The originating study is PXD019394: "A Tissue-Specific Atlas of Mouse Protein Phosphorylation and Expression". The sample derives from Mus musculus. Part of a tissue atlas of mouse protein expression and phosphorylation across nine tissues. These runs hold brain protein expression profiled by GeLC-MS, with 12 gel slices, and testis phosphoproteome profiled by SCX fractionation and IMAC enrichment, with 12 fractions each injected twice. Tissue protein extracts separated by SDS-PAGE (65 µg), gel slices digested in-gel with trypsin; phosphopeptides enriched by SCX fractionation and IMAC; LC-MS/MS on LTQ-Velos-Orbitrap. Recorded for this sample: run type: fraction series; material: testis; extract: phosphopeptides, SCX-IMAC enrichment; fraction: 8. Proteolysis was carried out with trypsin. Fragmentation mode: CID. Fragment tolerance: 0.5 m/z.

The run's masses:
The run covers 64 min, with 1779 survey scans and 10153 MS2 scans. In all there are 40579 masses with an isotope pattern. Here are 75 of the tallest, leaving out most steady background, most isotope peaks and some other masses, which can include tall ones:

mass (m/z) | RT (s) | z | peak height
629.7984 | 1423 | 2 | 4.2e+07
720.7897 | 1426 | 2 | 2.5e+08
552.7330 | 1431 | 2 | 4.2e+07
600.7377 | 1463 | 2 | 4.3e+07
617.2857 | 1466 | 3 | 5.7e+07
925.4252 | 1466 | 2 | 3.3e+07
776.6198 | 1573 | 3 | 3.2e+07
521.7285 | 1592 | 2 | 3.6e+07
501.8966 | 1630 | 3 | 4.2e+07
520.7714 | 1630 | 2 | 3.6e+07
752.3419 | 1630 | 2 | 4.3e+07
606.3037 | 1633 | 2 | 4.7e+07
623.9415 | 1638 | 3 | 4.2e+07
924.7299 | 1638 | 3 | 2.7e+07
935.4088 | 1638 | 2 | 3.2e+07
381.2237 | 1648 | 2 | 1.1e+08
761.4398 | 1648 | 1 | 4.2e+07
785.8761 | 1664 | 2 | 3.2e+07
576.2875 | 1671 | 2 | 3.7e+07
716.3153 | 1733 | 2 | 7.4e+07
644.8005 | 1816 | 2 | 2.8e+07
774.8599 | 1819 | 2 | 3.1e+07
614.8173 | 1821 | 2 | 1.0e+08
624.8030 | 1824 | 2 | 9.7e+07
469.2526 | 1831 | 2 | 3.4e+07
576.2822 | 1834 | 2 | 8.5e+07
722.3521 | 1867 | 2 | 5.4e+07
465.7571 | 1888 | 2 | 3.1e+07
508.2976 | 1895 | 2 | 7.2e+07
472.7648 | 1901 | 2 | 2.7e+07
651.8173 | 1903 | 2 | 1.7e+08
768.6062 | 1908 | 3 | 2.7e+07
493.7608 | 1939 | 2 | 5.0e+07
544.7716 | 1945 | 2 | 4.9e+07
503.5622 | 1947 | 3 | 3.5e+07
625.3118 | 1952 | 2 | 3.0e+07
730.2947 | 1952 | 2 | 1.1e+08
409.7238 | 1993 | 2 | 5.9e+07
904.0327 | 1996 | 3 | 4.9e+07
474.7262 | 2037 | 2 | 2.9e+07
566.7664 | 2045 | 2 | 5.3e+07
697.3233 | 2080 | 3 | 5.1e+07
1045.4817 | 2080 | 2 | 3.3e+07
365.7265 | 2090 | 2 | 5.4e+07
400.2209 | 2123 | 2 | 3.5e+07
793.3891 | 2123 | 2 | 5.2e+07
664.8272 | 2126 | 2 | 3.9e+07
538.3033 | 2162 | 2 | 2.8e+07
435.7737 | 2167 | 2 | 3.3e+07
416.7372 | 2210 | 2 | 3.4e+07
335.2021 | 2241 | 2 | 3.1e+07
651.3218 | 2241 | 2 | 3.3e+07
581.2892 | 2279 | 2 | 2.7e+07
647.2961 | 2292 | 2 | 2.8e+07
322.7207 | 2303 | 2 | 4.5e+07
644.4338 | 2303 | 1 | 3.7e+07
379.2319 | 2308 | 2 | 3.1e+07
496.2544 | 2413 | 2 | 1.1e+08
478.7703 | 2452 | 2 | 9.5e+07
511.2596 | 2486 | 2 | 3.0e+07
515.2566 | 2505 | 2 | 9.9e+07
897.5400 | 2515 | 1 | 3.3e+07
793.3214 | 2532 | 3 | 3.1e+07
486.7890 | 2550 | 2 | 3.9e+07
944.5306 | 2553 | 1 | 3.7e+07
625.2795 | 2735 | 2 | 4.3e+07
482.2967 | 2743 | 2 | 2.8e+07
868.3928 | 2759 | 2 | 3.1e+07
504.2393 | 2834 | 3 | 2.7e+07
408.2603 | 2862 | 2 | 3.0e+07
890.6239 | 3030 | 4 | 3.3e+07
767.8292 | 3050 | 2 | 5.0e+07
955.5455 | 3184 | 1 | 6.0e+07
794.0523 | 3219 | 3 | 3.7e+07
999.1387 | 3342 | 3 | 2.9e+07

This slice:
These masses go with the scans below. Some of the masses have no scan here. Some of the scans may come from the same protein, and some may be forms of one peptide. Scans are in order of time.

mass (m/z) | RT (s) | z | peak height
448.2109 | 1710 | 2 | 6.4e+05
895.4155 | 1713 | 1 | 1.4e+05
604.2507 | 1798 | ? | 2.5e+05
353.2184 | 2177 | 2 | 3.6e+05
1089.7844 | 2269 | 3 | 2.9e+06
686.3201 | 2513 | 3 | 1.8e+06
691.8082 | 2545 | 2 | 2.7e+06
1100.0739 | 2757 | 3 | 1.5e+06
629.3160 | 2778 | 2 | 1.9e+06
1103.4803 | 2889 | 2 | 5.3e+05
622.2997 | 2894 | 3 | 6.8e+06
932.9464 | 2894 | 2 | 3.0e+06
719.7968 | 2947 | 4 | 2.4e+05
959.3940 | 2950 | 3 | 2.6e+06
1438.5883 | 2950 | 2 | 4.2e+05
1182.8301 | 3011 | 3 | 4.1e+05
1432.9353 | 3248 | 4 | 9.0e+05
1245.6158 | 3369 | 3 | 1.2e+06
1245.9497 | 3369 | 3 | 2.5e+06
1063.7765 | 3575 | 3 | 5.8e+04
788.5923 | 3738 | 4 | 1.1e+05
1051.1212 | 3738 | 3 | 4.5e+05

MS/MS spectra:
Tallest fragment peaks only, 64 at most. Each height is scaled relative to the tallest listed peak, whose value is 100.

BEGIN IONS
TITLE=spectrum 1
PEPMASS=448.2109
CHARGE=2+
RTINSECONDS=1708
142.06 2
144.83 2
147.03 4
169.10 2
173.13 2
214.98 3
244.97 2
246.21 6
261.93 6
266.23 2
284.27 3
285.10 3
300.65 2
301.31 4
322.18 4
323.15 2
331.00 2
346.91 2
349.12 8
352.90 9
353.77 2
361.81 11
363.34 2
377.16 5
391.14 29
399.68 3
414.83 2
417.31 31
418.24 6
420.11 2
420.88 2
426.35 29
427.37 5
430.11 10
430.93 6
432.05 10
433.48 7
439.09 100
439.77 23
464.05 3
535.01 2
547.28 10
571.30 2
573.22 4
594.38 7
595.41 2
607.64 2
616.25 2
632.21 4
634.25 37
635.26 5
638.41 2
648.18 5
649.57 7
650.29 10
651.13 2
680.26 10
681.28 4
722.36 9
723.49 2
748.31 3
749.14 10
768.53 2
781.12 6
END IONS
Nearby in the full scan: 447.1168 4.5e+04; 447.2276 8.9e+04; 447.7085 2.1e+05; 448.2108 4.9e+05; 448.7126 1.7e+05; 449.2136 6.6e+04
Ion assignments: y1 +K 147.03, y2 +V 246.21, y4 +AD 432.05, y5 +D 547.28, y6 +S 634.25, y7²⁺ +F 391.14, b3 +GGF 261.93, b4 +S 349.12, b5 +D 464.05, b7 +AD 650.29, b8 +V 749.14, b7-H2O 632.21, precursor-H2O²⁺ 439.09, y6+i 635.26, b7+i 651.13
Best match: GGFSDADVK (high)
From: Thyroid hormone receptor-associated protein 3 (Thrap3, Q569Z6)

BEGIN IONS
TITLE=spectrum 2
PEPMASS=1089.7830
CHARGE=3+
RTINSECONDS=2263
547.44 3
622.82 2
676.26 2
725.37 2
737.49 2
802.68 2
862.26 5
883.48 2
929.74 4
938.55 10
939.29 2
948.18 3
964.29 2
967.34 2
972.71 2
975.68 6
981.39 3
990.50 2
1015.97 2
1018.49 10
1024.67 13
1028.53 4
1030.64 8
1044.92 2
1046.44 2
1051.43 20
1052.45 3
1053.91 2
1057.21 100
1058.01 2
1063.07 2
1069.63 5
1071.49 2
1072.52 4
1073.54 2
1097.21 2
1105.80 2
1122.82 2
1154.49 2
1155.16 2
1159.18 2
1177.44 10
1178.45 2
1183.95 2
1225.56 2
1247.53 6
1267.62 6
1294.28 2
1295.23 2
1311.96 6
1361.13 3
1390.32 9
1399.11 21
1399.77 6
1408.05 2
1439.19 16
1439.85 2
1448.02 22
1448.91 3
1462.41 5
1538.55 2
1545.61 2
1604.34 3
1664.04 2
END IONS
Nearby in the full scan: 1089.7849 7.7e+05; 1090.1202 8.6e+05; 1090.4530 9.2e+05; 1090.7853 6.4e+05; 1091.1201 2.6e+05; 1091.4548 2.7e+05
Ion assignments: y5 547.44, y11 1177.44, y17²⁺ 938.55, y22²⁺ 1267.62, y25²⁺ +PPS(ph) 1448.02, b16²⁺ 981.39, b23²⁺ 1361.13, y25-H3PO4²⁺ 1399.11, y25-H2O²⁺ 1439.19, b22-H3PO4²⁺ 1247.53, b23-H3PO4²⁺ 1311.96, precursor-H3PO4³⁺ 1057.21, y11+i 1178.45
Best match: LMKPPS(ph)PEHQS(ph)PDTQQEGGEEEEAMVAR (high)
From: ATPase MORC2A (Morc2a, Q69ZX6)

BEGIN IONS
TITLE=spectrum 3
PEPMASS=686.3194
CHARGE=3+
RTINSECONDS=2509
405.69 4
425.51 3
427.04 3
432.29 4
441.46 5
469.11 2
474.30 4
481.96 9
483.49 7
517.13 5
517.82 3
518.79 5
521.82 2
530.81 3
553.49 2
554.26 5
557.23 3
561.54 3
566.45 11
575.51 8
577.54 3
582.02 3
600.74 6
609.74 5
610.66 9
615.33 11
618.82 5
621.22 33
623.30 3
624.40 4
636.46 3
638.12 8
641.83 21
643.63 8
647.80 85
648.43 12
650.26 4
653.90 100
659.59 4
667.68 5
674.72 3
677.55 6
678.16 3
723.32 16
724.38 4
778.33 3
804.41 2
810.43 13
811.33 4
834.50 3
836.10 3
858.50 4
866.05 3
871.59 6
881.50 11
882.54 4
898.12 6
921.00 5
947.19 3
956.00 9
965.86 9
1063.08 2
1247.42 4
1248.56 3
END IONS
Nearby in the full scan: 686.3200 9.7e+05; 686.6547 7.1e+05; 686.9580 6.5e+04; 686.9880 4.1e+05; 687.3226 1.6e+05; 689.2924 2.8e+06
Ion assignments: y7 723.32, y8 +S 810.43, y9 +A 881.50, y9²⁺ 441.46, y13²⁺ 641.83, y17³⁺ 610.66, y18³⁺ +L 648.43, b11 1247.42, b11²⁺ 624.40, b18²⁺ 956.00, y17-H3PO4²⁺ 866.05, b6-H3PO4 678.16, b11-H3PO4²⁺ 575.51, b12-H3PO4²⁺ 618.82, b16-H3PO4²⁺ 836.10, b17-H3PO4²⁺ 871.59, b11-H2O²⁺ or y18-H3PO4³⁺ 615.33, precursor-H3PO4³⁺ 653.90, y7+i 724.38, y8+i 811.33, y9+i 882.54, b11+i 1248.56
Best match: DLGRS(ph)S(ph)SSLLASPSHIAAK (very low); else DLGRS(ph)SSS(ph)LLASPSHIAAK (very low); else DLGRSS(ph)SS(ph)LLASPSHIAAK (very low); else DLGRS(ph)SS(ph)SLLASPSHIAAK (very low)
Too few site-determining ions to place the modification firmly.
From: Extended synaptotagmin-2 (Esyt2, Q3TZZ7), if the peptide is right

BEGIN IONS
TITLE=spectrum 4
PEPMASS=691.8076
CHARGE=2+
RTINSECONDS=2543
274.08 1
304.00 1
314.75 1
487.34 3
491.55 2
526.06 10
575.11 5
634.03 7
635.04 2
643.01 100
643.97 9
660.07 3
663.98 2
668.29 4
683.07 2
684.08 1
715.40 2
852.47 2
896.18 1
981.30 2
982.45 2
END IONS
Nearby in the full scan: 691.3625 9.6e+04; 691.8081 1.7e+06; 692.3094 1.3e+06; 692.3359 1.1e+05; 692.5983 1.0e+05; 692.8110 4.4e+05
Ion assignments: y4 487.34, y6 +DL 715.40, y8 +EH 981.30, y9²⁺ +S(ph) 575.11, b5 668.29, y9-H3PO4²⁺ 526.06, b3-H3PO4 304.00, precursor-H3PO4²⁺ 643.01
Best match: SFS(ph)EHDLAQLR (medium); else S(ph)FSEHDLAQLR (very low)
Too few site-determining ions to place the modification firmly.
From: Protein spire homolog 2 (Spire2, Q8K1S6)

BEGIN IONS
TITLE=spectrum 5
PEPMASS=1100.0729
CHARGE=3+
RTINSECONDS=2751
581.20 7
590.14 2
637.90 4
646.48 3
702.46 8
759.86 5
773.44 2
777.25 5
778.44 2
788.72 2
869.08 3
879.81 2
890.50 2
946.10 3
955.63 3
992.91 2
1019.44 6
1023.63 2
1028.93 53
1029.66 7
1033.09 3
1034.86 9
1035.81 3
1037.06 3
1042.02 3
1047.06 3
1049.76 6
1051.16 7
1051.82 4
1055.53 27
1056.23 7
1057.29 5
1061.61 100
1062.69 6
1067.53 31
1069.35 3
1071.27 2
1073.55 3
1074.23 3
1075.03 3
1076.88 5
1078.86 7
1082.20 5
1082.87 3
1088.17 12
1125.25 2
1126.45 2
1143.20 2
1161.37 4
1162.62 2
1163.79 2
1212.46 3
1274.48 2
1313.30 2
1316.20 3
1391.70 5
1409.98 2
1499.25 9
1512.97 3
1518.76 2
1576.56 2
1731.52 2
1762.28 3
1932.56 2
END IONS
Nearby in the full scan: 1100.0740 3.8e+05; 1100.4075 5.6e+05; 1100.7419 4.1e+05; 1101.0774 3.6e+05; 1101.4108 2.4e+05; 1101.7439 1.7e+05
Ion assignments: y5 646.48, y6 +M 777.25, y11²⁺ 637.90, y12²⁺ +E 702.46, y13 +D 1518.76, y13²⁺ 759.86, y18-H3PO4²⁺ 1029.66, b22-H3PO4²⁺ 1212.46, b26-H2O²⁺ 1499.25, precursor-H3PO4³⁺ 1067.53, y6+i 778.44
Best match: ELSGSC(cam)DHQEGMS(ph)S(ph)DDELSPAEMTNFHK (low); else ELS(ph)GSC(cam)DHQEGMS(ph)SDDELSPAEMTNFHK (very low); else ELSGS(ph)C(cam)DHQEGMS(ph)SDDELSPAEMTNFHK (very low); else ELS(ph)GSC(cam)DHQEGMSS(ph)DDELSPAEMTNFHK (very low)
Too few site-determining ions to place the modification firmly.
From: Intron Large complex component GCFC2 (Gcfc2, Q8BKT3), if the peptide is right

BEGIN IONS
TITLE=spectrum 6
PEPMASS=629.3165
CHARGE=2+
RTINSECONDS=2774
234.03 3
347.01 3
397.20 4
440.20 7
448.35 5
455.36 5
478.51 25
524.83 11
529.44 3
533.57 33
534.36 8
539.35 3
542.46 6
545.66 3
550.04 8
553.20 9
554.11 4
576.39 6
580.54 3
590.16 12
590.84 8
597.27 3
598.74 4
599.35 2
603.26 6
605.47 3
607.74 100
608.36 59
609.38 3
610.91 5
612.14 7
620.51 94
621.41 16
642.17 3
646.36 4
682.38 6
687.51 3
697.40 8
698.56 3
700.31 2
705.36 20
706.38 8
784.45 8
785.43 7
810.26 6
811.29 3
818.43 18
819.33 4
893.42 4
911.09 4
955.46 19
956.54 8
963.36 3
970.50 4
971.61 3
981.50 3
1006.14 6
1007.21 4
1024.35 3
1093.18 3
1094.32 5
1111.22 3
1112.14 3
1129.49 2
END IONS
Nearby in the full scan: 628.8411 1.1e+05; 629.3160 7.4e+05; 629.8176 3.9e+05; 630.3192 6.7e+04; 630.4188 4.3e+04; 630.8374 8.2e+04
Ion assignments: y2 +SK 234.03, y4 +TL 448.35, y5 +Q 576.39, y6 +E 705.36, y7 +L 818.43, y8 +H 955.46, y8²⁺ 478.51, b3 +(carb)-MQH 440.20, b4 +L 553.20, b5 +E 682.38, b6 +Q 810.26, b7-H2O 893.42, precursor-H2O²⁺ 620.51, b4+i 554.11, y6+i 706.38, b6+i 811.29, y7+i 819.33, y8+i 956.54
Best match: (carb)-MQHLEQTLSK (fairly high)
From: Alpha-1-antitrypsin 1-1 (Serpina1a, P07758) (or a close relative)

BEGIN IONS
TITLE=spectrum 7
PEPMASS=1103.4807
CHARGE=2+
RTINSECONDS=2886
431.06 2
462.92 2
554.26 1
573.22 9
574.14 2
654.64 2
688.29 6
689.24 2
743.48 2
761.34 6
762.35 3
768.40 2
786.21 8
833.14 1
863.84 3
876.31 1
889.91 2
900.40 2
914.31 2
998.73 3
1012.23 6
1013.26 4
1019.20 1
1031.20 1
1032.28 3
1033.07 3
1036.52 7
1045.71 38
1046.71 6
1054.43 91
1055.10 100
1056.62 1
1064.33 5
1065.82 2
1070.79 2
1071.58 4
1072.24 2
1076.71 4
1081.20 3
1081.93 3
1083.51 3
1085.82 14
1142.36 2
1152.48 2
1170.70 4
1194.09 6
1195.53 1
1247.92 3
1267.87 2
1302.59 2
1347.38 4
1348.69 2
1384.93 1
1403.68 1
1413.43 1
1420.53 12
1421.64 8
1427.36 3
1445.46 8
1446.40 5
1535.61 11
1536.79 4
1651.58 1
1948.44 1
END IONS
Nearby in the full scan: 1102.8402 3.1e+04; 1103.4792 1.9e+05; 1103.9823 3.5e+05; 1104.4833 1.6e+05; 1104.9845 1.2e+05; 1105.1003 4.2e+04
Ion assignments: y7 761.34, y8 +D 876.31, y9 +C(cam) 1036.52, y13 1420.53, b6 786.21, b8 +LL 1012.23, b12 1445.46, b6-H3PO4 688.29, b8-H3PO4 914.31, b9-H2O 1081.20, b10-H3PO4 1072.24, b12-H3PO4 1347.38, b12-H2O 1427.36, a10 1142.36, y5 or b5-H3PO4 573.22, y14 or b14-H3PO4 1535.61, precursor-H3PO4²⁺ 1054.43, b6-H3PO4+i 689.24, y7+i 762.35, b8+i 1013.26, y13+i 1421.64, b12+i 1446.40
Best match: TRS(ph)MDDLLSAC(cam)DTSSPLTR (medium); else T(ph)RSMDDLLSAC(cam)DTSSPLTR (very low)
Too few site-determining ions to place the modification firmly.
From: Phosphatidylinositol-3,5-bisphosphate 3-phosphatase MTMR4 (Mtmr4, Q91XS1)

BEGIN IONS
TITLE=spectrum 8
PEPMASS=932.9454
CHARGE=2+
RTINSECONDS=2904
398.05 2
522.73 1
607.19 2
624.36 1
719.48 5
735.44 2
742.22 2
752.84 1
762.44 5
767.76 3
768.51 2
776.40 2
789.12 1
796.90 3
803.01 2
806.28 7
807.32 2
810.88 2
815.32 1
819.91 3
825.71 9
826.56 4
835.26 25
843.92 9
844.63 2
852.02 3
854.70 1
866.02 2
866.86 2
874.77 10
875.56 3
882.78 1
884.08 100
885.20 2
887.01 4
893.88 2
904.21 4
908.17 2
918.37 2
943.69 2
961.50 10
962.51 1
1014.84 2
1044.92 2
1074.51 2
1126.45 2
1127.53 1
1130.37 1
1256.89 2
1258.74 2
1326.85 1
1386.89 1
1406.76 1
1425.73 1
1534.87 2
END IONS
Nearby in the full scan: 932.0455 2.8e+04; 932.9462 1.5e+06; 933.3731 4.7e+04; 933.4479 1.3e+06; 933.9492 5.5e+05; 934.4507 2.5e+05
Ion assignments: y8 961.50, y9 +I 1074.51, y13²⁺ 825.71, b7 904.21, b4-H3PO4 398.05, b7-H3PO4 806.28, b14-H3PO4²⁺ 810.88, precursor-H3PO4²⁺ 884.08, b7-H3PO4+i 807.32, y8+i 962.51
Best match: SQS(ph)LKS(ph)IPEKFVVDK (fairly high)
From: Volume-regulated anion channel subunit LRRC8C (Lrrc8c, Q8R502)

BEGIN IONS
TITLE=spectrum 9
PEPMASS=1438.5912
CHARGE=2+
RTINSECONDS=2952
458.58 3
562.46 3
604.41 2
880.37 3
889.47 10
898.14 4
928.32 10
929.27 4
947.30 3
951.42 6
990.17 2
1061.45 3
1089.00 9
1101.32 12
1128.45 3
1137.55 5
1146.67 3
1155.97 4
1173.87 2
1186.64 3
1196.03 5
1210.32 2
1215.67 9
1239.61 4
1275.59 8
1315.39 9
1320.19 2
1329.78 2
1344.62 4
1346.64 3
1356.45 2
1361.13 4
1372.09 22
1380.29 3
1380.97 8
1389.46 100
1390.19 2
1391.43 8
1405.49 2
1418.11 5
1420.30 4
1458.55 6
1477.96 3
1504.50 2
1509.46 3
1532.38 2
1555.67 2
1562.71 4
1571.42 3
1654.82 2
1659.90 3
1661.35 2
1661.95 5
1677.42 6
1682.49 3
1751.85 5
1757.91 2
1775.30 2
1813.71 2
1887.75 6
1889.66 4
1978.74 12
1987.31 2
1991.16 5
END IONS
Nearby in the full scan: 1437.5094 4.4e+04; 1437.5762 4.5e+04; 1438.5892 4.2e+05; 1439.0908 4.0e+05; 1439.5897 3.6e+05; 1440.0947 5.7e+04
Ion assignments: y5 604.41, y7 +WV 889.47, y9 +PD 1101.32, y10 +N 1215.67, y11 +E 1344.62, y12 +N 1458.55, y16 1978.74, b7 898.14, b12 1532.38, b13 +E 1661.35, y13-H2O 1555.67, y15-H2O 1813.71, y18-H3PO4²⁺ 1089.00, y21-H2O²⁺ 1315.39, b8-H3PO4 947.30, b11-H3PO4 1320.19, b14-H3PO4 1677.42, b16-H3PO4 1889.66, precursor-H3PO4²⁺ 1389.46
Best match: LDEEDT(ph)DFEEDNENPDWVSELKK (high)
From: Serine/threonine-protein kinase Nek3 (Nek3, Q9R0A5)

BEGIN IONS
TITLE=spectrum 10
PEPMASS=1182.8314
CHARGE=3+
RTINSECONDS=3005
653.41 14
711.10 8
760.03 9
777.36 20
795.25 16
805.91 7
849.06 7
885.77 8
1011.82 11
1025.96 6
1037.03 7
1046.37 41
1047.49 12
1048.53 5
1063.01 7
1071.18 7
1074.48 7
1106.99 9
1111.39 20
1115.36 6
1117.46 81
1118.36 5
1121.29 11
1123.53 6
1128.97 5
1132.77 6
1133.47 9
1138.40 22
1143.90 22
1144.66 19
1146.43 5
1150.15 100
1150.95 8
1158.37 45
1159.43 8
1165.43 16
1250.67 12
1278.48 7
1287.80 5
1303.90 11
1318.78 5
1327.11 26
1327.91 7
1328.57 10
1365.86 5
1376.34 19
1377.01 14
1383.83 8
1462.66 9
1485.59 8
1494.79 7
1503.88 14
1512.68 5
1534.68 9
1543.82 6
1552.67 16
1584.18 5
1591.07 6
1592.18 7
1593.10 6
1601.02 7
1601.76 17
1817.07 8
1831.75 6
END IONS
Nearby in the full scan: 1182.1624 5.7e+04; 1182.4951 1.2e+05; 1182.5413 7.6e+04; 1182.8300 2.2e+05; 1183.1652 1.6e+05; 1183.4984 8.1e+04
Ion assignments: y10 1046.37, y18²⁺ 1063.01, y19²⁺ +S(ph) 1146.43, y23²⁺ 1376.34, y28³⁺ 1106.99, b15 1831.75, b20²⁺ 1250.67, b23²⁺ +PGV 1377.01, y12-H2O 1287.80, y15-H2O²⁺ 849.06, y26-H3PO4²⁺ 1485.59, b7-H2O 777.36, b27-H2O²⁺ 1592.18, y12²⁺ or y17³⁺ 653.41, b7 or b13²⁺ 795.25, y26²⁺ or y14-NH3 1534.68, precursor-H3PO4³⁺ 1150.15, y10+i 1047.49
Best match: NLLHSTEPSC(cam)DS(ph)S(ph)NEYMDMKPGVSYVVPTK selected as M+1 (very low); else NLLHSTEPS(ph)C(cam)DSS(ph)NEYMDMKPGVSYVVPTK selected as M+1 (very low); else NLLHSTEPSC(cam)DS(ph)SNEY(ph)MDMKPGVSYVVPTK selected as M+1 (very low); else NLLHSTEPS(ph)C(cam)DS(ph)SNEYMDMKPGVSYVVPTK selected as M+1 (very low)
Too few site-determining ions to place the modification firmly.
From: Mast/stem cell growth factor receptor Kit (Kit, P05532), if the peptide is right

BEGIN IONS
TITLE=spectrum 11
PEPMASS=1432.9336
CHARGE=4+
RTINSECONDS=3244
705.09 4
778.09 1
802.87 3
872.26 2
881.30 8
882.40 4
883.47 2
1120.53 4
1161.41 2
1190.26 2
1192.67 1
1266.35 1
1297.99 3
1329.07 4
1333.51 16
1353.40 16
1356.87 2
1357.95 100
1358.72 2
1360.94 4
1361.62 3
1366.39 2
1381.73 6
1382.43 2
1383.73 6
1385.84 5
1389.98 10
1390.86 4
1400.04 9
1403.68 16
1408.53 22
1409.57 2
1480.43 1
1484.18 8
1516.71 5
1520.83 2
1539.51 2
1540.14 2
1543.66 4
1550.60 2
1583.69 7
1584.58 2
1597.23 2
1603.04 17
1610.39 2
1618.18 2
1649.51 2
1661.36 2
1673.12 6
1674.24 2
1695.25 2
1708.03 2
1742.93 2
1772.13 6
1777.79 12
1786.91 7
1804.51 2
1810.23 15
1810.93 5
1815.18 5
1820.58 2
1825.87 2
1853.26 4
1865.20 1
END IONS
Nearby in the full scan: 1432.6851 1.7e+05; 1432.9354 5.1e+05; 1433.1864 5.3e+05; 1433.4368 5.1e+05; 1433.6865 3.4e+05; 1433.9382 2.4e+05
Ion assignments: nothing assigned
Best match: not identified

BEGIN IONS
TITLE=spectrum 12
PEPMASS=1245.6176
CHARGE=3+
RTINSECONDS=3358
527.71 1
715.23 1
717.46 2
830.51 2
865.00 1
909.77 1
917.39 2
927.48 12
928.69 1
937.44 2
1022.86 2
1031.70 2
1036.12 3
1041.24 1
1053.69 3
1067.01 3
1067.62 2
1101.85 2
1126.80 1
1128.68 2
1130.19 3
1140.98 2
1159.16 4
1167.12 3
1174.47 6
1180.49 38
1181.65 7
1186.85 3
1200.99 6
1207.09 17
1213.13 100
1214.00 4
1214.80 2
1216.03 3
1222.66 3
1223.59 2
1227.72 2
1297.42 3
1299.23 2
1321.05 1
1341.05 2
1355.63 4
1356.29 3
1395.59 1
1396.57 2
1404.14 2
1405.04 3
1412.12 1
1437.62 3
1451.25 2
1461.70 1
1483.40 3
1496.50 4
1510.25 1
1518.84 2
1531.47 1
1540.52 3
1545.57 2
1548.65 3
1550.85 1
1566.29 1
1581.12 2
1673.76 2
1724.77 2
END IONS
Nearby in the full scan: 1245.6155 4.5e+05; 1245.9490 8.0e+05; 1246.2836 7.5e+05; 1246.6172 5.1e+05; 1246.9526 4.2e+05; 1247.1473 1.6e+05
Ion assignments: y6 717.46, y8 +PI 927.48, y14 1673.76, b10 917.39, b15 1437.62, b22²⁺ 1067.01, y11-H3PO4 1222.66, b16-H2O 1548.65, b23-H3PO4²⁺ 1101.85, b24-H3PO4²⁺ 1159.16, b25-H3PO4²⁺ 1216.03, b26-H3PO4²⁺ 1299.23, b27-H3PO4²⁺ 1355.63, precursor-H3PO4³⁺ 1213.13, y11-H3PO4+i 1223.59
Best match: SSSSLLASPSHIAAKEPTPSIAS(ph)DIS(ph)LPIATQELR (low); else SSSSLLASPSHIAAKEPT(ph)PSIASDIS(ph)LPIATQELR (very low); else SSSSLLAS(ph)PSHIAAKEPTPSIASDIS(ph)LPIATQELR (very low); else SSSSLLASPSHIAAKEPTPS(ph)IASDIS(ph)LPIATQELR (very low)
Too few site-determining ions to place the modification firmly.
From: Extended synaptotagmin-2 (Esyt2, Q3TZZ7), if the peptide is right

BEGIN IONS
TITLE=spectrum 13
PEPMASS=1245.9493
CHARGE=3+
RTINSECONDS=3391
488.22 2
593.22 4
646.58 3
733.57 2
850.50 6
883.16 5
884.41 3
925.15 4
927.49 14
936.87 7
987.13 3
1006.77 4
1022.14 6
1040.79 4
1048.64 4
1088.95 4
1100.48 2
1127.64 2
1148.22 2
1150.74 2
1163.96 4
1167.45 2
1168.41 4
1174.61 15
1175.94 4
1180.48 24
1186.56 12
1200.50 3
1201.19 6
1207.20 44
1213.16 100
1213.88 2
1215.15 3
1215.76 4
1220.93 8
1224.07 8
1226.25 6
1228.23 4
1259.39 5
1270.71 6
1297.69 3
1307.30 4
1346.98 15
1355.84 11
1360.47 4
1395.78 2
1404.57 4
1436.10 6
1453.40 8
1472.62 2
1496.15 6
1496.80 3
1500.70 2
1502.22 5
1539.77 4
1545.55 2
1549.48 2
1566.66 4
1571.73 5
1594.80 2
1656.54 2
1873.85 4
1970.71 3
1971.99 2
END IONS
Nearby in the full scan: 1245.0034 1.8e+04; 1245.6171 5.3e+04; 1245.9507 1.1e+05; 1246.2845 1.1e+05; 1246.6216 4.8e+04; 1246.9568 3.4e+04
Ion assignments: y8 927.49, y10 +S(ph)L 1207.20, y16 1873.85, b12 1167.45, b16 1566.66, b18²⁺ +PT 883.16, b23²⁺ 1150.74, y20-H3PO4²⁺ 1100.48, b25-H3PO4²⁺ 1215.76, b27-H3PO4²⁺ 1355.84, precursor-H3PO4³⁺ 1213.16
Best match: SSSSLLASPSHIAAKEPTPSIAS(ph)DIS(ph)LPIATQELR selected as M+1 (very low); else SSSSLLASPSHIAAKEPTPS(ph)IAS(ph)DISLPIATQELR selected as M+1 (very low); else SSSSLLASPSHIAAKEPT(ph)PS(ph)IASDISLPIATQELR selected as M+1 (very low); else SSSSLLASPSHIAAKEPTPS(ph)IASDIS(ph)LPIATQELR selected as M+1 (very low)
Too few site-determining ions to place the modification firmly.
From: Extended synaptotagmin-2 (Esyt2, Q3TZZ7)

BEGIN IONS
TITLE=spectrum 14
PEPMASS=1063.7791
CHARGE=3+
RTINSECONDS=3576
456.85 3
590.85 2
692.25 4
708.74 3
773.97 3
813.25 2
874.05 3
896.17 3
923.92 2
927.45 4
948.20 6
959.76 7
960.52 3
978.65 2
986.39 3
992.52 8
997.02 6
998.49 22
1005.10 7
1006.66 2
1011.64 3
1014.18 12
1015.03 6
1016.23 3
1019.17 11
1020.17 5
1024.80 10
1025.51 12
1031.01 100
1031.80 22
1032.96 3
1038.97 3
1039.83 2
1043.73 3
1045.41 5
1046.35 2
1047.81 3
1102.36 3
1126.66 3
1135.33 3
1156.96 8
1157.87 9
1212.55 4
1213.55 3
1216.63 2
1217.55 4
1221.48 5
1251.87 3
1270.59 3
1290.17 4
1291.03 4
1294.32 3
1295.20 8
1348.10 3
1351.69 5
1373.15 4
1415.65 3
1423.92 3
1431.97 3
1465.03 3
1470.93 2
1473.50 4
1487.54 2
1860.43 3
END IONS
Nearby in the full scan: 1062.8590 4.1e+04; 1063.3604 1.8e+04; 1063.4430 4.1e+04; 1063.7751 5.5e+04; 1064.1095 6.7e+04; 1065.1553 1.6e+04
Ion assignments: b14 1415.65, b11-H3PO4 1045.41, b21-H3PO4²⁺ 1047.81, precursor-H3PO4³⁺ 1031.01
Best match: (ac)-MSISGSGC(cam)GS(ph)PNSADASNDFKELWT(ph)KLK (very low); else (ac)-MSISGSGC(cam)GS(ph)PNSADAS(ph)NDFKELWTKLK (very low); else (ac)-MSIS(ph)GSGC(cam)GSPNSADASNDFKELWT(ph)KLK (very low)
Too few site-determining ions to place the modification firmly.
From: DNA endonuclease RBBP8 (Rbbp8, Q80YR6), if the peptide is right

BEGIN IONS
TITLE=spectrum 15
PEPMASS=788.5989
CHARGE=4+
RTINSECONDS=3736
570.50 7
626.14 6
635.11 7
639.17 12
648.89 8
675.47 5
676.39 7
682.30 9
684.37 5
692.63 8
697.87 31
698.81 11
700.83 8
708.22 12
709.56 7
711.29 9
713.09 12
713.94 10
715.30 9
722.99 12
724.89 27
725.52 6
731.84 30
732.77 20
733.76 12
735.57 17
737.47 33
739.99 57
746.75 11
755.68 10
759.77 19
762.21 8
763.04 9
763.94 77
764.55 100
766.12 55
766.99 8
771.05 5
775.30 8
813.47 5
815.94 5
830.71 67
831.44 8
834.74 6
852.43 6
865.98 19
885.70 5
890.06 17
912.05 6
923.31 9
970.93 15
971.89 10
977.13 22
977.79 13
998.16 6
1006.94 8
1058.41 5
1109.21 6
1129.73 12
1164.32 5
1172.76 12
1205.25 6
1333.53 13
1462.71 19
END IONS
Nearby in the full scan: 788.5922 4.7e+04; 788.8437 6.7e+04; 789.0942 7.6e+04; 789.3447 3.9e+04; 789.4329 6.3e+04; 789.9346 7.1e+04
Ion assignments: y6 708.22, y11²⁺ 635.11, y12²⁺ +D 692.63, y13²⁺ +F 766.12, y14²⁺ +E 830.71, y15²⁺ +A 865.98, y16²⁺ +D 923.31, y20³⁺ 813.47, y24³⁺ 970.93, b11²⁺ 711.29, b12²⁺ +A 746.75, b18²⁺ 1109.21, b12-H3PO4²⁺ 697.87, b13-H3PO4²⁺ 762.21, b16²⁺ or y17²⁺ 1006.94, precursor-H3PO4⁴⁺ 764.55
Best match: LKLEDDS(ph)EES(ph)DAEFDEGFKVPGFLFK (fairly high)
From: DNA excision repair protein ERCC-6 (Ercc6, F8VPZ5)

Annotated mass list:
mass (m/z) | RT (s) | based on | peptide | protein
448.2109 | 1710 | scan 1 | GGFSDADVK | Thrap3
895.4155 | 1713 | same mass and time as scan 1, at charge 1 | GGFSDADVK | Thrap3
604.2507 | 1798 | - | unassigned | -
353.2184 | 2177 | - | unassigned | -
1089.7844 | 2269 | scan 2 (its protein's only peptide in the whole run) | LMKPPS(ph)PEHQS(ph)PDTQQEGGEEEEAMVAR | Morc2a (rests on one peptide)
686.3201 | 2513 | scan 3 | DLGRS(ph)S(ph)SSLLASPSHIAAK (only a guess) | Esyt2, if the peptide is right
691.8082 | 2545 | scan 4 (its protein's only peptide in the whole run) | SFS(ph)EHDLAQLR (site uncertain) | Spire2 (rests on one peptide)
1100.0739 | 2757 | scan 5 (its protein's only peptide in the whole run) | ELSGSC(cam)DHQEGMS(ph)S(ph)DDELSPAEMTNFHK (only a guess) | Gcfc2, if the peptide is right (rests on one peptide)
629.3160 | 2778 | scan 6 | (carb)-MQHLEQTLSK | Serpina1a (or a close relative)
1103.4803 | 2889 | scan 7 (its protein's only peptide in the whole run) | TRS(ph)MDDLLSAC(cam)DTSSPLTR (site uncertain) | Mtmr4 (rests on one peptide)
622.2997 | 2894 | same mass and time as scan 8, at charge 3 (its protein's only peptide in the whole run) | SQS(ph)LKS(ph)IPEKFVVDK | Lrrc8c (rests on one peptide)
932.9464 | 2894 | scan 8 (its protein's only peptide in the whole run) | SQS(ph)LKS(ph)IPEKFVVDK | Lrrc8c (rests on one peptide)
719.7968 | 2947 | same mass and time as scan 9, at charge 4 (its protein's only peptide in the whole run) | LDEEDT(ph)DFEEDNENPDWVSELKK | Nek3 (rests on one peptide)
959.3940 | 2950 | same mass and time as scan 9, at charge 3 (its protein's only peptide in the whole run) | LDEEDT(ph)DFEEDNENPDWVSELKK | Nek3 (rests on one peptide)
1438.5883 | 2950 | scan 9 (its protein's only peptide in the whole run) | LDEEDT(ph)DFEEDNENPDWVSELKK | Nek3 (rests on one peptide)
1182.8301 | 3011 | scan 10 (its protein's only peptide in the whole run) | NLLHSTEPSC(cam)DS(ph)S(ph)NEYMDMKPGVSYVVPTK selected as M+1 (only a guess) | Kit, if the peptide is right (rests on one peptide)
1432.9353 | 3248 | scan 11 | unassigned | -
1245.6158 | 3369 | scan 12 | SSSSLLASPSHIAAKEPTPSIAS(ph)DIS(ph)LPIATQELR (only a guess) | Esyt2, if the peptide is right
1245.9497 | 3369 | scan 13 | SSSSLLASPSHIAAKEPTPSIAS(ph)DIS(ph)LPIATQELR selected as M+1 (site uncertain) | Esyt2
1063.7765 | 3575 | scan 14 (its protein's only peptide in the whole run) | (ac)-MSISGSGC(cam)GS(ph)PNSADASNDFKELWT(ph)KLK (only a guess) | Rbbp8, if the peptide is right (rests on one peptide)
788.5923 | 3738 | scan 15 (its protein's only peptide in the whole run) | LKLEDDS(ph)EES(ph)DAEFDEGFKVPGFLFK | Ercc6 (rests on one peptide)
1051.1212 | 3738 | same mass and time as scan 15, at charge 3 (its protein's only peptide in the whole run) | LKLEDDS(ph)EES(ph)DAEFDEGFKVPGFLFK | Ercc6 (rests on one peptide)